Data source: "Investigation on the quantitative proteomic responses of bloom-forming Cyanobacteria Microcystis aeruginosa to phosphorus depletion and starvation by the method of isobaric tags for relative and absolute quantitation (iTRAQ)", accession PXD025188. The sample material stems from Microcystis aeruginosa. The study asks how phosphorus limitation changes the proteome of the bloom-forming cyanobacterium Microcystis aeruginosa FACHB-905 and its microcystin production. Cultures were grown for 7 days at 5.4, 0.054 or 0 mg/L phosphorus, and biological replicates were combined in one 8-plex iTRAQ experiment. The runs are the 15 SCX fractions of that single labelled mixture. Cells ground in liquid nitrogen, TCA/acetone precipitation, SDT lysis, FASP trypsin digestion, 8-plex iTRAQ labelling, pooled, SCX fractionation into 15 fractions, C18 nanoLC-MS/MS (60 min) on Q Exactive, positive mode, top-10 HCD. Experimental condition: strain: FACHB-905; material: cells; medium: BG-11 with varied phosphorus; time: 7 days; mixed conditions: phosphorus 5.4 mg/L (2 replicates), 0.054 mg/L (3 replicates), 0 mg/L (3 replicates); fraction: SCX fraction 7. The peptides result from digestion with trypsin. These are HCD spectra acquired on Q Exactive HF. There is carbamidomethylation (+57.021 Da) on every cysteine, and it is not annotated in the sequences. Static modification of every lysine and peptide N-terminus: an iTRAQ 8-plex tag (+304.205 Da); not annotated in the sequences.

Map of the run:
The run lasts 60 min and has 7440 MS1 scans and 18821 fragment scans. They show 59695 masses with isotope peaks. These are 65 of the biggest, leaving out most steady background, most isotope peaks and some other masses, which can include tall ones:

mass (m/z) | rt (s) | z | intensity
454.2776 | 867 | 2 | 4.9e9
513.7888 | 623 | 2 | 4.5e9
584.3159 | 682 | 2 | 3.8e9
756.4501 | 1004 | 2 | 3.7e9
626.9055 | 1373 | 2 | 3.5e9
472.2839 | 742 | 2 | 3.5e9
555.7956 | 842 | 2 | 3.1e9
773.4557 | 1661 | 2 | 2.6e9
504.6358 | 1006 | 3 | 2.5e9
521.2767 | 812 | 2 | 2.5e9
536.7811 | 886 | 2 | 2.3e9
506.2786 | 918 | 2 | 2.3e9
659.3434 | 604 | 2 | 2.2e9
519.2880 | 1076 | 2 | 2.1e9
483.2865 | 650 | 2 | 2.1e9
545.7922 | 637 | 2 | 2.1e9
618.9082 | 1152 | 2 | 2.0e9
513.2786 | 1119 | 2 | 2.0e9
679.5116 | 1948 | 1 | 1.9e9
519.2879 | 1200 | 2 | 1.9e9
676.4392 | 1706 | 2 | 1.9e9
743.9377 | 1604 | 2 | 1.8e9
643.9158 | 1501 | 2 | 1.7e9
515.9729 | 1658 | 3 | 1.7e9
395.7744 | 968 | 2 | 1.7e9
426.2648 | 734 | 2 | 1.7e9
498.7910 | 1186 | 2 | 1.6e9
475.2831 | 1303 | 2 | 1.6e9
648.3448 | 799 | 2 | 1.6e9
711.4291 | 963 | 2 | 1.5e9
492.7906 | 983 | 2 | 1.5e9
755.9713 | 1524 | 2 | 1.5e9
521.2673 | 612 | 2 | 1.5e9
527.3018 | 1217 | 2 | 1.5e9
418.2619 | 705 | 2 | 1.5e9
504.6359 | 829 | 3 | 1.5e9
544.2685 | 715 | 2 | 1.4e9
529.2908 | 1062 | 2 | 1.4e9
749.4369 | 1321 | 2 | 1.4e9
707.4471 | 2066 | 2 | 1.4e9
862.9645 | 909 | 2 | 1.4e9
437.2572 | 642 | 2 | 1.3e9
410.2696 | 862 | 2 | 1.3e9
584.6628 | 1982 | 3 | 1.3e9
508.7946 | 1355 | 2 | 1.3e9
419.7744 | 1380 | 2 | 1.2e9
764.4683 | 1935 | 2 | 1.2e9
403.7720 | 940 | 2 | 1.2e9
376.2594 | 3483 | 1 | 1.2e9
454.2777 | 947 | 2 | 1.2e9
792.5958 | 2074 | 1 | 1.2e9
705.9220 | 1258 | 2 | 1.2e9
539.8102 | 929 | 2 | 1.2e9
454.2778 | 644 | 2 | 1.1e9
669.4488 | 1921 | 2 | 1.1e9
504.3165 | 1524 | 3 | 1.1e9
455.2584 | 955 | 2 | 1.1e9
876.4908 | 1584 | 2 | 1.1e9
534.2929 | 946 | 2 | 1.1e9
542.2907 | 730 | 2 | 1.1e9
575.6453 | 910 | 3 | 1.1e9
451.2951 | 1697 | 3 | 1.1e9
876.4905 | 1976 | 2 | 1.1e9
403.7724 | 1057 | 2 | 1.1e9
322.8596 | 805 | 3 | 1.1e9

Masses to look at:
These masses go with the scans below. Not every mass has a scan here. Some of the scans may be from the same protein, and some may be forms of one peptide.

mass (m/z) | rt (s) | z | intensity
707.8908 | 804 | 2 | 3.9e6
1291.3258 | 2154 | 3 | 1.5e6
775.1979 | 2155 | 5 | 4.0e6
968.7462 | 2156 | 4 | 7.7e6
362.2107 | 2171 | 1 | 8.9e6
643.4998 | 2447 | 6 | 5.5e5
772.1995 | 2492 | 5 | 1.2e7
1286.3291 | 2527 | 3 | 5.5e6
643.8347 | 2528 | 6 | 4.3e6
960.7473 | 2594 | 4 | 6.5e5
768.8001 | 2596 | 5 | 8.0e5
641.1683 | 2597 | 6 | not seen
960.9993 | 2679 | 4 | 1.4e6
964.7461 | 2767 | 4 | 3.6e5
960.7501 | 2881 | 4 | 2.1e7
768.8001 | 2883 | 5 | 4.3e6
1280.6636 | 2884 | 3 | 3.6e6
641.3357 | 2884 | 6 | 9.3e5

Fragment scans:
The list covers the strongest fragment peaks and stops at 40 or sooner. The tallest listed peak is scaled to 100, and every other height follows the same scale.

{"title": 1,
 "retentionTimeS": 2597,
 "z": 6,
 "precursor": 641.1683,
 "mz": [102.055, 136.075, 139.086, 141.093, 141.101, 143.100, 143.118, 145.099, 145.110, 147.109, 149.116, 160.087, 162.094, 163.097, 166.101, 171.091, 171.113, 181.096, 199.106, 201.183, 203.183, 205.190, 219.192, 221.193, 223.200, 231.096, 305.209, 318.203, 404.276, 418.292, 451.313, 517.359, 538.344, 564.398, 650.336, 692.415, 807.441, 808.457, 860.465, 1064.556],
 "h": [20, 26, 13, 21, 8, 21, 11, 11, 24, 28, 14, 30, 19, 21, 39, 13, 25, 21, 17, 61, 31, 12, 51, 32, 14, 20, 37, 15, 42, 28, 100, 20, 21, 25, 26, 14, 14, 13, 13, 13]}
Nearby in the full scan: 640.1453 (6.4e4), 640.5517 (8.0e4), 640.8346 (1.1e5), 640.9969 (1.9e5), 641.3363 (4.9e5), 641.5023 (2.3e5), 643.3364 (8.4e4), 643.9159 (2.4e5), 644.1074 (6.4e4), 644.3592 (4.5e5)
Fragment assignments:
| m/z | ion |
|---|---|
| 451.31 | y1 |
| 538.34 | y2 |
| 318.20 | y3²⁺ |
| 692.42 | y4 |
| 807.44 | y5 |
| 404.28 | b1 |
| 517.36 | b2 |
| 860.47 | b5 |
| 1064.56 | b7 |
| 102.06 | immonium E |
| 305.21 | tag ion |
What it could be:
- VINDNFGLAEGLMTTVHSMTATQPTVDGPSK at M+2, 85%
Source protein: Glyceraldehyde-3-phosphate dehydrogenase (MAE_34890, B0JMM6)

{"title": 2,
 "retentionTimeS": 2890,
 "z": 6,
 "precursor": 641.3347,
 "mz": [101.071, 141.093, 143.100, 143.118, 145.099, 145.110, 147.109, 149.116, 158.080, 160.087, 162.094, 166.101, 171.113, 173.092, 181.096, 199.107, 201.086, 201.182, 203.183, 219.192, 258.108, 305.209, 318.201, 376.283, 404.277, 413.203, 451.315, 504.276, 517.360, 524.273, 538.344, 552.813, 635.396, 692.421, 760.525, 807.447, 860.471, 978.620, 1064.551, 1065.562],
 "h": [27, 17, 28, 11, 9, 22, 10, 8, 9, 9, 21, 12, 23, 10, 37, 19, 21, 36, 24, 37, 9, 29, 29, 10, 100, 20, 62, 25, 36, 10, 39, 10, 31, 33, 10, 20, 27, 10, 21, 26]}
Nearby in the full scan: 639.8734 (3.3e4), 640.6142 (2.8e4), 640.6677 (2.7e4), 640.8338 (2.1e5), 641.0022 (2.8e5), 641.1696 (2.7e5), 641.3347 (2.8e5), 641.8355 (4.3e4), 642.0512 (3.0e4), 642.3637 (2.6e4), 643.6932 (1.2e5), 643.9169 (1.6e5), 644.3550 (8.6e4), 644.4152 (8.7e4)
Fragment assignments:
| m/z | ion |
|---|---|
| 451.32 | y1 |
| 538.34 | y2 |
| 635.40 | y3 |
| 318.20 | y3²⁺ |
| 692.42 | y4 |
| 807.45 | y5 |
| 504.28 | y7²⁺ |
| 552.81 | y8²⁺ |
| 404.28 | b1 |
| 517.36 | b2 |
| 860.47 | b5 |
| 1064.55 | b7 |
| 376.28 | a1 |
| 143.12 | int GL-CO |
| 171.11 | int GL |
| 173.09 | int TA |
| 181.10 | int PT-H2O |
| 199.11 | int PT |
| 201.09 | int AE |
| 258.11 | int AEG |
| 101.07 | immonium Q |
| 305.21 | tag ion |
| 1065.56 | b7+i |
What it could be:
- VINDNFGLAEGLMTTVHSMTATQPTVDGPSK at M+3, 85%
Source protein: Glyceraldehyde-3-phosphate dehydrogenase (MAE_34890, B0JMM6)

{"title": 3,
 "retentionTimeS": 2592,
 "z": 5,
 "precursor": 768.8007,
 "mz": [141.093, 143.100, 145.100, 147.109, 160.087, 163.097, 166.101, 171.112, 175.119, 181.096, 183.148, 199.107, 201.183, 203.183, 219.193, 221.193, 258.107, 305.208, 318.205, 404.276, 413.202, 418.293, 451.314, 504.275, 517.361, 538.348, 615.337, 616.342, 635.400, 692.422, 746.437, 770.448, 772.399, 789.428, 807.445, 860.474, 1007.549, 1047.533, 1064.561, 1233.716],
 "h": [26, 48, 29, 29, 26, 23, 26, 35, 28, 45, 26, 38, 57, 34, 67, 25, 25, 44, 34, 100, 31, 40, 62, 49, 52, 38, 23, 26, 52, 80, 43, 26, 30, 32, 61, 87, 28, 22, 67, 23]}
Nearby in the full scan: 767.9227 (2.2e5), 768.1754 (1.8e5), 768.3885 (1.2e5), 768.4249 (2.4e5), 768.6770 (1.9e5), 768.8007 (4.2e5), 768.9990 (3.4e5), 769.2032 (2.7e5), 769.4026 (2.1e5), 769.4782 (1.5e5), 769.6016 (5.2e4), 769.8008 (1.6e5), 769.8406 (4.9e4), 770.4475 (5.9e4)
Fragment assignments:
| m/z | ion |
|---|---|
| 451.31 | y1 |
| 538.35 | y2 |
| 635.40 | y3 |
| 318.21 | y3²⁺ |
| 692.42 | y4 |
| 807.45 | y5 |
| 404.28 | b1 |
| 517.36 | b2 |
| 746.44 | b4 |
| 860.47 | b5 |
| 1007.55 | b6 |
| 1064.56 | b7 |
| 789.43 | y5-H2O |
| 1047.53 | b7-NH3 |
| 171.11 | int GL |
| 181.10 | int PT-H2O |
| 199.11 | int PT |
| 258.11 | int AEG |
| 413.20 | int PTVD |
What it could be:
- VINDNFGLAEGLMTTVHSMTATQPTVDGPSK, 90%
Source protein: Glyceraldehyde-3-phosphate dehydrogenase (MAE_34890, B0JMM6)

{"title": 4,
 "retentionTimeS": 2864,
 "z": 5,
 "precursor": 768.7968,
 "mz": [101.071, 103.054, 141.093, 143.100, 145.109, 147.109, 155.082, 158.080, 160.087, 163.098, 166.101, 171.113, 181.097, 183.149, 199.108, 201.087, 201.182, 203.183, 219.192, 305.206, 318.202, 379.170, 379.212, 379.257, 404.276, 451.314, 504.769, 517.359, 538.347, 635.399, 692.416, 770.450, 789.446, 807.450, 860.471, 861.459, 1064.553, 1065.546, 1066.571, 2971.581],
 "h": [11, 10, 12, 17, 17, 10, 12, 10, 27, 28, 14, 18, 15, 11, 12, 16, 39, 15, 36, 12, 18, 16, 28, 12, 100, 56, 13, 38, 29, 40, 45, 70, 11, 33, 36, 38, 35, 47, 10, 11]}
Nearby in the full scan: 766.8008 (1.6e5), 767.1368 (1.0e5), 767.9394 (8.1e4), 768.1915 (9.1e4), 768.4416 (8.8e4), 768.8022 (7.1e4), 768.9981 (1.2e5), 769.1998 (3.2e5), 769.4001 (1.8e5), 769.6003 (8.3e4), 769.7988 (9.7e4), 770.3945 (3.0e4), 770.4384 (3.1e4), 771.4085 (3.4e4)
The same precursor as scan 3, but 5 min later. The peaks in common include that scan's b5, b7, y1, y2, y3, y3²⁺, y4 and y5.
Fragment assignments:
| m/z | ion |
|---|---|
| 451.31 | y1 |
| 538.35 | y2 |
| 635.40 | y3 |
| 318.20 | y3²⁺ |
| 692.42 | y4 |
| 807.45 | y5 |
| 404.28 | b1 |
| 517.36 | b2 |
| 860.47 | b5 |
| 1064.55 | b7 |
| 155.08 | int GP |
| 171.11 | int GL |
| 181.10 | int PT-H2O |
| 199.11 | int PT |
| 201.09 | int AE |
| 101.07 | immonium Q |
What it could be:
- VINDNFGLAEGLMTTVHSMTATQPTVDGPSK, 90%
Source protein: Glyceraldehyde-3-phosphate dehydrogenase (MAE_34890, B0JMM6)

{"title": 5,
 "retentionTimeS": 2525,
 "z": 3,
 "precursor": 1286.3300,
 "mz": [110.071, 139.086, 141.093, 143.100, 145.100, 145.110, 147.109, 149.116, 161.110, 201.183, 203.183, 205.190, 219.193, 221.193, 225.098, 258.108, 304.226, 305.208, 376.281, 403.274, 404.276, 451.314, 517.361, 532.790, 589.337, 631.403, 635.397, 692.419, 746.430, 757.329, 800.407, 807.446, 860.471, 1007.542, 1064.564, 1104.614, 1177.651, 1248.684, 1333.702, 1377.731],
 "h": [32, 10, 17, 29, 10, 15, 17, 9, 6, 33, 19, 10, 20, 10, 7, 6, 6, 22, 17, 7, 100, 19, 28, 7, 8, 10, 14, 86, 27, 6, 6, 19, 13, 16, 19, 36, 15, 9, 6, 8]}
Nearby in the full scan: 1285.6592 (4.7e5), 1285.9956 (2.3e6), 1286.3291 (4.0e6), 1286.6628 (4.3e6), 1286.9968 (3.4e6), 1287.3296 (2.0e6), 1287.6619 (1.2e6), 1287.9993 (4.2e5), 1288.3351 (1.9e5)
Fragment assignments:
| m/z | ion |
|---|---|
| 451.31 | y1 |
| 635.40 | y3 |
| 692.42 | y4 |
| 807.45 | y5 |
| 1104.61 | y8 |
| 1333.70 | y10 |
| 404.28 | b1 |
| 517.36 | b2 |
| 631.40 | b3 |
| 746.43 | b4 |
| 860.47 | b5 |
| 1007.54 | b6 |
| 1064.56 | b7 |
| 1177.65 | b8 |
| 1248.68 | b9 |
| 1377.73 | b10 |
| 376.28 | a1 |
| 225.10 | int HS |
| 258.11 | int AEG |
| 110.07 | immonium H |
| 305.21 | tag ion |
What it could be:
- VINDNFGLAEGLMTTVHSM[Oxidation]TATQPTVDGPSK at M+1, 55%
- VINDNFGLAEGLM[Oxidation]TTVHSMTATQPTVDGPSK at M+1, 40%
The site of the modification is ambiguous.
Source protein: Glyceraldehyde-3-phosphate dehydrogenase (MAE_34890, B0JMM6)

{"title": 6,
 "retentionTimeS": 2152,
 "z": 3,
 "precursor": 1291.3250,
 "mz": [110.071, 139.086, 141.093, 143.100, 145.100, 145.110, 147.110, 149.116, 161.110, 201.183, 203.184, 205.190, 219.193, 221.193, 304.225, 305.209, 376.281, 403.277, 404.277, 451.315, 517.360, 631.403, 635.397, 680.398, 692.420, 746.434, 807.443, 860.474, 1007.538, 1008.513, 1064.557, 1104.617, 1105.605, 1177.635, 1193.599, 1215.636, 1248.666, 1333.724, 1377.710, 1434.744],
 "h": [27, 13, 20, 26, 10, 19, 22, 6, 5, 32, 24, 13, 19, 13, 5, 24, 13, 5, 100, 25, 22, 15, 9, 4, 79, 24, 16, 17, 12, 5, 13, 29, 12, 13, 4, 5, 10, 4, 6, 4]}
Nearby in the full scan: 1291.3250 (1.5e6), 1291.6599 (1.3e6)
Relative to scan 3, this peptide measures about 31.99 Da heavier. The peaks in common include scan 3's b4, b5, b6, b7, y1, y3, y4 and y5.
Fragment assignments:
| m/z | ion |
|---|---|
| 451.32 | y1 |
| 635.40 | y3 |
| 692.42 | y4 |
| 807.44 | y5 |
| 1104.62 | y8 |
| 1333.72 | y10 |
| 404.28 | b1 |
| 517.36 | b2 |
| 631.40 | b3 |
| 746.43 | b4 |
| 860.47 | b5 |
| 1007.54 | b6 |
| 1064.56 | b7 |
| 1177.64 | b8 |
| 1248.67 | b9 |
| 1377.71 | b10 |
| 1434.74 | b11 |
| 1215.64 | y9-NH3 |
| 376.28 | a1 |
| 110.07 | immonium H |
| 305.21 | tag ion |
What it could be:
- VINDNFGLAEGLM[Oxidation]TTVHSM[Oxidation]TATQPTVDGPSK, 98%
Source protein: Glyceraldehyde-3-phosphate dehydrogenase (MAE_34890, B0JMM6)

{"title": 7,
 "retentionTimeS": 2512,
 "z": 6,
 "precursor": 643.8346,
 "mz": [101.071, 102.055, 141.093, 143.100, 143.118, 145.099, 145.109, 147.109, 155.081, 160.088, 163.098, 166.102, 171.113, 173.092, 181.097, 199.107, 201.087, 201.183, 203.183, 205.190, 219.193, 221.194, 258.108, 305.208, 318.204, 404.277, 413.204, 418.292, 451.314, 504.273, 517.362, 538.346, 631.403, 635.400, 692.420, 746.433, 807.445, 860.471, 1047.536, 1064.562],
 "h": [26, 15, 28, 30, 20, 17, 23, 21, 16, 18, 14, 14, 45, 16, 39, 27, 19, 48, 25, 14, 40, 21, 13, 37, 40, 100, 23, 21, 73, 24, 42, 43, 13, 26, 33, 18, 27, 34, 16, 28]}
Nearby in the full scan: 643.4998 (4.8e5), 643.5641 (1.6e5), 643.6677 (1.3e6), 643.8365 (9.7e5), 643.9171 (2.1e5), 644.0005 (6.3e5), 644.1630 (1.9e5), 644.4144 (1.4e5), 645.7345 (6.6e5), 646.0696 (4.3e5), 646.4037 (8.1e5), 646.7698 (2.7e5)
Fragment assignments:
| m/z | ion |
|---|---|
| 451.31 | y1 |
| 538.35 | y2 |
| 635.40 | y3 |
| 318.20 | y3²⁺ |
| 692.42 | y4 |
| 807.45 | y5 |
| 404.28 | b1 |
| 517.36 | b2 |
| 631.40 | b3 |
| 746.43 | b4 |
| 860.47 | b5 |
| 1064.56 | b7 |
| 1047.54 | b7-NH3 |
| 143.12 | int GL-CO |
| 155.08 | int GP |
| 171.11 | int GL |
| 173.09 | int TA |
| 181.10 | int PT-H2O |
| 199.11 | int PT |
| 201.09 | int AE |
| 258.11 | int AEG |
| 101.07 | immonium Q |
| 102.06 | immonium E |
| 305.21 | tag ion |
What it could be:
- VINDNFGLAEGLM[Oxidation]TTVHSMTATQPTVDGPSK at M+2, 45%
- VINDNFGLAEGLMTTVHSM[Oxidation]TATQPTVDGPSK at M+2, 45%
The site of the modification is ambiguous.
Source protein: Glyceraldehyde-3-phosphate dehydrogenase (MAE_34890, B0JMM6)

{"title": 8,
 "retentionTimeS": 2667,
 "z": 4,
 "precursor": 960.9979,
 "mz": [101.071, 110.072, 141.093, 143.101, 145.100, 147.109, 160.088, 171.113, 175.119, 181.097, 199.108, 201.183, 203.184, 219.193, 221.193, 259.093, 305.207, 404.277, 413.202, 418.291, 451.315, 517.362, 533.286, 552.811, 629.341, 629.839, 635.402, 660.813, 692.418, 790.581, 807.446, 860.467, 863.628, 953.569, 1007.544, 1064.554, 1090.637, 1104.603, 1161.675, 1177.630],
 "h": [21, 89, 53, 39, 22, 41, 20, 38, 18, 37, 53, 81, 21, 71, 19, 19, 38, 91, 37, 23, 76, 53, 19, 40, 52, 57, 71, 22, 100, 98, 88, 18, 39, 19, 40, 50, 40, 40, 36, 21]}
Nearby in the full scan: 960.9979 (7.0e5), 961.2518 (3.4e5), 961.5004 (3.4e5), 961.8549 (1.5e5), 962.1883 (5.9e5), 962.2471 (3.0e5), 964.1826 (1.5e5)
Fragment assignments:
| m/z | ion |
|---|---|
| 451.32 | y1 |
| 635.40 | y3 |
| 692.42 | y4 |
| 807.45 | y5 |
| 1104.60 | y8 |
| 552.81 | y8²⁺ |
| 404.28 | b1 |
| 517.36 | b2 |
| 860.47 | b5 |
| 1007.54 | b6 |
| 1064.55 | b7 |
| 1177.63 | b8 |
| 171.11 | int GL |
| 181.10 | int PT-H2O |
| 199.11 | int PT |
| 413.20 | int PTVD |
| 101.07 | immonium Q |
| 110.07 | immonium H |
What it could be:
- VINDNFGLAEGLMTTVHSMTATQPTVDGPSK at M+1, 85%
Source protein: Glyceraldehyde-3-phosphate dehydrogenase (MAE_34890, B0JMM6)

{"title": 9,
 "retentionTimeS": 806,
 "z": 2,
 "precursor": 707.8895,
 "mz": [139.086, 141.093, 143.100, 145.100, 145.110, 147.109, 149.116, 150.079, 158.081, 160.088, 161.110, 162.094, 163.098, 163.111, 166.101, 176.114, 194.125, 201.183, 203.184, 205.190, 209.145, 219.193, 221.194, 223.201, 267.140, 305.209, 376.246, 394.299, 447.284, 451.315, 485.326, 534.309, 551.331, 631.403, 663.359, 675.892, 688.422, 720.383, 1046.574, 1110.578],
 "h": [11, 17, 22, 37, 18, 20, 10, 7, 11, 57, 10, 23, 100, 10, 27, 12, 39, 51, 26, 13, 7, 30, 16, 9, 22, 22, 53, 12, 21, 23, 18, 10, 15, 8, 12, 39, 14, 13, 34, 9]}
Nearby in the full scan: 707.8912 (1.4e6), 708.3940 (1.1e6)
Fragment assignments:
| m/z | ion |
|---|---|
| 451.32 | y1 |
| 376.25 | b1 |
| 447.28 | b2 |
| 534.31 | b3 |
| 663.36 | b4 |
| 720.38 | b5 |
| 631.40 | y3-CH4SO |
| 688.42 | y4-CH4SO |
| 675.89 | prec-CH4SO²⁺ |
| 305.21 | tag ion |
What it could be:
- AASEGPM[Oxidation]K, 90%
Source protein: Glyceraldehyde-3-phosphate dehydrogenase (MAE_34890, B0JMM6)

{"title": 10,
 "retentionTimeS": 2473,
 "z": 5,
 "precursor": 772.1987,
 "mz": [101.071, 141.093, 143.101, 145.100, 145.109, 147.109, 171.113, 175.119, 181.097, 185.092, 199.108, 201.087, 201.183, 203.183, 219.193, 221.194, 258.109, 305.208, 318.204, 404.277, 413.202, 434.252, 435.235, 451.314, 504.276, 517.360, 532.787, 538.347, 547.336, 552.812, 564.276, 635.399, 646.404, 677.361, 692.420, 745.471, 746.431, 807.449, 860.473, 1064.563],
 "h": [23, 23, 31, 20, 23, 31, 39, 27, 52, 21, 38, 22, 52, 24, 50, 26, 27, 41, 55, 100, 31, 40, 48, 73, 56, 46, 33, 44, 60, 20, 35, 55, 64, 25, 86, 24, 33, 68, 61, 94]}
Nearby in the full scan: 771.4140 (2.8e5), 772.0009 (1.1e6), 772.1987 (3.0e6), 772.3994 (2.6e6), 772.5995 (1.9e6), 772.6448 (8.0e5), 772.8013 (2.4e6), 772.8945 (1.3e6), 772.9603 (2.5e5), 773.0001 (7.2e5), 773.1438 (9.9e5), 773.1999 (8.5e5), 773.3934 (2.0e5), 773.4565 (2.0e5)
Fragment assignments:
| m/z | ion |
|---|---|
| 451.31 | y1 |
| 538.35 | y2 |
| 635.40 | y3 |
| 318.20 | y3²⁺ |
| 692.42 | y4 |
| 807.45 | y5 |
| 552.81 | y8²⁺ |
| 404.28 | b1 |
| 517.36 | b2 |
| 746.43 | b4 |
| 860.47 | b5 |
| 1064.56 | b7 |
| 171.11 | int GL |
| 181.10 | int PT-H2O |
| 185.09 | int PS |
| 199.11 | int PT |
| 201.09 | int AE |
| 258.11 | int AEG |
| 413.20 | int PTVD |
| 101.07 | immonium Q |
| 305.21 | tag ion |
What it could be:
- VINDNFGLAEGLM[Oxidation]TTVHSMTATQPTVDGPSK at M+1, 45%
- VINDNFGLAEGLMTTVHSM[Oxidation]TATQPTVDGPSK at M+1, 40%
The site of the modification is ambiguous.
Source protein: Glyceraldehyde-3-phosphate dehydrogenase (MAE_34890, B0JMM6)

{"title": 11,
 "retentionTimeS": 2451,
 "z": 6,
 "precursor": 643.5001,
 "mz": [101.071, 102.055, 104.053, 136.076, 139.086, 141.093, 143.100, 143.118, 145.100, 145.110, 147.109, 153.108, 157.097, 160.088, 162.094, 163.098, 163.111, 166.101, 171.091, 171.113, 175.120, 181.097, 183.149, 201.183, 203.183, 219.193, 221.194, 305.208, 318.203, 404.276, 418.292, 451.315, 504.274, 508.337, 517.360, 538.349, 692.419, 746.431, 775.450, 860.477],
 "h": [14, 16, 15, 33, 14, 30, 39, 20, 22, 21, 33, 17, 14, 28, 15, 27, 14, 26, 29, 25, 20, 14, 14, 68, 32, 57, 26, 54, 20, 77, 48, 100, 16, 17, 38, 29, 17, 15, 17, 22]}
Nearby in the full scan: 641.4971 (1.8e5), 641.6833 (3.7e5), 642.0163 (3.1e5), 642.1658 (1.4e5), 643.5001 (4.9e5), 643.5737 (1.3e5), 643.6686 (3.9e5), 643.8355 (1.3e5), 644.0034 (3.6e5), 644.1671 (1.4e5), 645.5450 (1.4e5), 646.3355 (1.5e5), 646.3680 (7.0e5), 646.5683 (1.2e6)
Fragment assignments:
| m/z | ion |
|---|---|
| 451.32 | y1 |
| 538.35 | y2 |
| 318.20 | y3²⁺ |
| 692.42 | y4 |
| 404.28 | b1 |
| 517.36 | b2 |
| 746.43 | b4 |
| 860.48 | b5 |
| 101.07 | immonium Q |
| 102.06 | immonium E |
| 104.05 | immonium M |
| 305.21 | tag ion |
What it could be:
- VINDNFGLAEGLM[Oxidation]TTVHSMTATQPTVDGPSK, 45%
- VINDNFGLAEGLMTTVHSM[Oxidation]TATQPTVDGPSK, 45%
The site of the modification is ambiguous.
Source protein: Glyceraldehyde-3-phosphate dehydrogenase (MAE_34890, B0JMM6)

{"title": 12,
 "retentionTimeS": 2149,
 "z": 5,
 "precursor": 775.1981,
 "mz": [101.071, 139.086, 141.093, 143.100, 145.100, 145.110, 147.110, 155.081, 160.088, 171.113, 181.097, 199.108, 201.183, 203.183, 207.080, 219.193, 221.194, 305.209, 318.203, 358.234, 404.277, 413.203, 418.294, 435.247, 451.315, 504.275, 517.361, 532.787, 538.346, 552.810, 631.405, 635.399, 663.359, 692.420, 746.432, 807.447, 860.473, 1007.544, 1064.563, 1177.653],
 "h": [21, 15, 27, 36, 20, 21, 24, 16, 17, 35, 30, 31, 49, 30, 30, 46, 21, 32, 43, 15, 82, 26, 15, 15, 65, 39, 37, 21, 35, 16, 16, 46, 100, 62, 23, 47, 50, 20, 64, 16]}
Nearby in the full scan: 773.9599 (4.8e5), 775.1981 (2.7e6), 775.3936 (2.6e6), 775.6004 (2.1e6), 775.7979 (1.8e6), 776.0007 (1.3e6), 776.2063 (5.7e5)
The same neutral mass as scan 6, in a different charge state and at about the same time. Recurring here: that scan's b5, b6, b7, b8, y1, y3, y4 and y5.
Fragment assignments:
| m/z | ion |
|---|---|
| 451.32 | y1 |
| 538.35 | y2 |
| 635.40 | y3 |
| 318.20 | y3²⁺ |
| 692.42 | y4 |
| 807.45 | y5 |
| 552.81 | y8²⁺ |
| 404.28 | b1 |
| 517.36 | b2 |
| 631.41 | b3 |
| 746.43 | b4 |
| 860.47 | b5 |
| 1007.54 | b6 |
| 1064.56 | b7 |
| 1177.65 | b8 |
| 155.08 | int GP |
| 171.11 | int GL |
| 181.10 | int PT-H2O |
| 199.11 | int PT |
| 413.20 | int PTVD |
| 101.07 | immonium Q |
| 305.21 | tag ion |
What it could be:
- VINDNFGLAEGLM[Oxidation]TTVHSM[Oxidation]TATQPTVDGPSK, 90%
Source protein: Glyceraldehyde-3-phosphate dehydrogenase (MAE_34890, B0JMM6)

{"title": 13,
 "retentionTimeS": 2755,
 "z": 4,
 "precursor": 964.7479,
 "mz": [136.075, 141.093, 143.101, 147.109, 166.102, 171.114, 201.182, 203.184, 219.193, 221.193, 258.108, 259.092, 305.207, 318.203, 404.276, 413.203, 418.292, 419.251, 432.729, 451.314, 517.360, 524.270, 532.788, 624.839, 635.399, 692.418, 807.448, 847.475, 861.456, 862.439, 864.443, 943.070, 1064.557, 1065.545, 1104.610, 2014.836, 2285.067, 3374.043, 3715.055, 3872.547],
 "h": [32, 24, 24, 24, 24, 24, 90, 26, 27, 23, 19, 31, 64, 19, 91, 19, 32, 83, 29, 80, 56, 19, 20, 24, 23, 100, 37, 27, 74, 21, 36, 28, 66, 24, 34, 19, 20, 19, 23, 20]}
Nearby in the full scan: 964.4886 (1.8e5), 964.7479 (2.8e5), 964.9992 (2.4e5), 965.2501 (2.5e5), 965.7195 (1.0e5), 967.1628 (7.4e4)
Compared with scan 6, the neutral mass is about 15.99 Da lighter. Recurring here: that scan's b1, b2, b7, y1, y3, y4, y5 and y8.
Fragment assignments:
| m/z | ion |
|---|---|
| 451.31 | y1 |
| 635.40 | y3 |
| 318.20 | y3²⁺ |
| 692.42 | y4 |
| 807.45 | y5 |
| 1104.61 | y8 |
| 862.44 | y14²⁺ |
| 404.28 | b1 |
| 517.36 | b2 |
| 1064.56 | b7 |
| 258.11 | int AEG |
| 305.21 | tag ion |
What it could be:
- VINDNFGLAEGLM[Oxidation]TTVHSMTATQPTVDGPSK, 50%
- VINDNFGLAEGLMTTVHSM[Oxidation]TATQPTVDGPSK, 35%
The site of the modification is ambiguous.
Source protein: Glyceraldehyde-3-phosphate dehydrogenase (MAE_34890, B0JMM6)

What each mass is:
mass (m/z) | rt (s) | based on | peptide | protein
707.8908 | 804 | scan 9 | AASEGPM[Oxidation]K | Glyceraldehyde-3-phosphate dehydrogenase (B0JMM6)
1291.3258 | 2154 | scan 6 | VINDNFGLAEGLM[Oxidation]TTVHSM[Oxidation]TATQPTVDGPSK | Glyceraldehyde-3-phosphate dehydrogenase (B0JMM6)
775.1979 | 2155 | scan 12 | VINDNFGLAEGLM[Oxidation]TTVHSM[Oxidation]TATQPTVDGPSK | Glyceraldehyde-3-phosphate dehydrogenase (B0JMM6)
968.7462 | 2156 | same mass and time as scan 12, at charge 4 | VINDNFGLAEGLM[Oxidation]TTVHSM[Oxidation]TATQPTVDGPSK | Glyceraldehyde-3-phosphate dehydrogenase (B0JMM6)
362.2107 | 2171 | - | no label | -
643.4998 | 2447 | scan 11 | VINDNFGLAEGLM[Oxidation]TTVHSMTATQPTVDGPSK (site uncertain) | Glyceraldehyde-3-phosphate dehydrogenase (B0JMM6)
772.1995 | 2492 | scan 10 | VINDNFGLAEGLM[Oxidation]TTVHSMTATQPTVDGPSK at M+1 (site uncertain) | Glyceraldehyde-3-phosphate dehydrogenase (B0JMM6)
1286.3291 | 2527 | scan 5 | VINDNFGLAEGLMTTVHSM[Oxidation]TATQPTVDGPSK at M+1 (site uncertain) | Glyceraldehyde-3-phosphate dehydrogenase (B0JMM6)
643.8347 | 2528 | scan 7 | VINDNFGLAEGLM[Oxidation]TTVHSMTATQPTVDGPSK at M+2 (site uncertain) | Glyceraldehyde-3-phosphate dehydrogenase (B0JMM6)
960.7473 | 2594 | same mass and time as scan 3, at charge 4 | VINDNFGLAEGLMTTVHSMTATQPTVDGPSK | Glyceraldehyde-3-phosphate dehydrogenase (B0JMM6)
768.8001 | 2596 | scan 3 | VINDNFGLAEGLMTTVHSMTATQPTVDGPSK | Glyceraldehyde-3-phosphate dehydrogenase (B0JMM6)
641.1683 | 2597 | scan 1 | VINDNFGLAEGLMTTVHSMTATQPTVDGPSK at M+2 | Glyceraldehyde-3-phosphate dehydrogenase (B0JMM6)
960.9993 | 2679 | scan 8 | VINDNFGLAEGLMTTVHSMTATQPTVDGPSK at M+1 | Glyceraldehyde-3-phosphate dehydrogenase (B0JMM6)
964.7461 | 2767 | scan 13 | VINDNFGLAEGLM[Oxidation]TTVHSMTATQPTVDGPSK (site uncertain) | Glyceraldehyde-3-phosphate dehydrogenase (B0JMM6)
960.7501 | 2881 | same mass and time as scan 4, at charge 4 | VINDNFGLAEGLMTTVHSMTATQPTVDGPSK | Glyceraldehyde-3-phosphate dehydrogenase (B0JMM6)
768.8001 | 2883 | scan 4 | VINDNFGLAEGLMTTVHSMTATQPTVDGPSK | Glyceraldehyde-3-phosphate dehydrogenase (B0JMM6)
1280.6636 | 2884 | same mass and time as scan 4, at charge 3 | VINDNFGLAEGLMTTVHSMTATQPTVDGPSK | Glyceraldehyde-3-phosphate dehydrogenase (B0JMM6)
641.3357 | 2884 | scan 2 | VINDNFGLAEGLMTTVHSMTATQPTVDGPSK at M+3 | Glyceraldehyde-3-phosphate dehydrogenase (B0JMM6)

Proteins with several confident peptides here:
- Scans 1, 2, 3, 4, 5, 6, 7, 8, 9, 10, 11, 12 and 13: 2 peptides of Glyceraldehyde-3-phosphate dehydrogenase (MAE_34890, B0JMM6). These scans cover residues 166-196 and 267-274 of its 344 residues.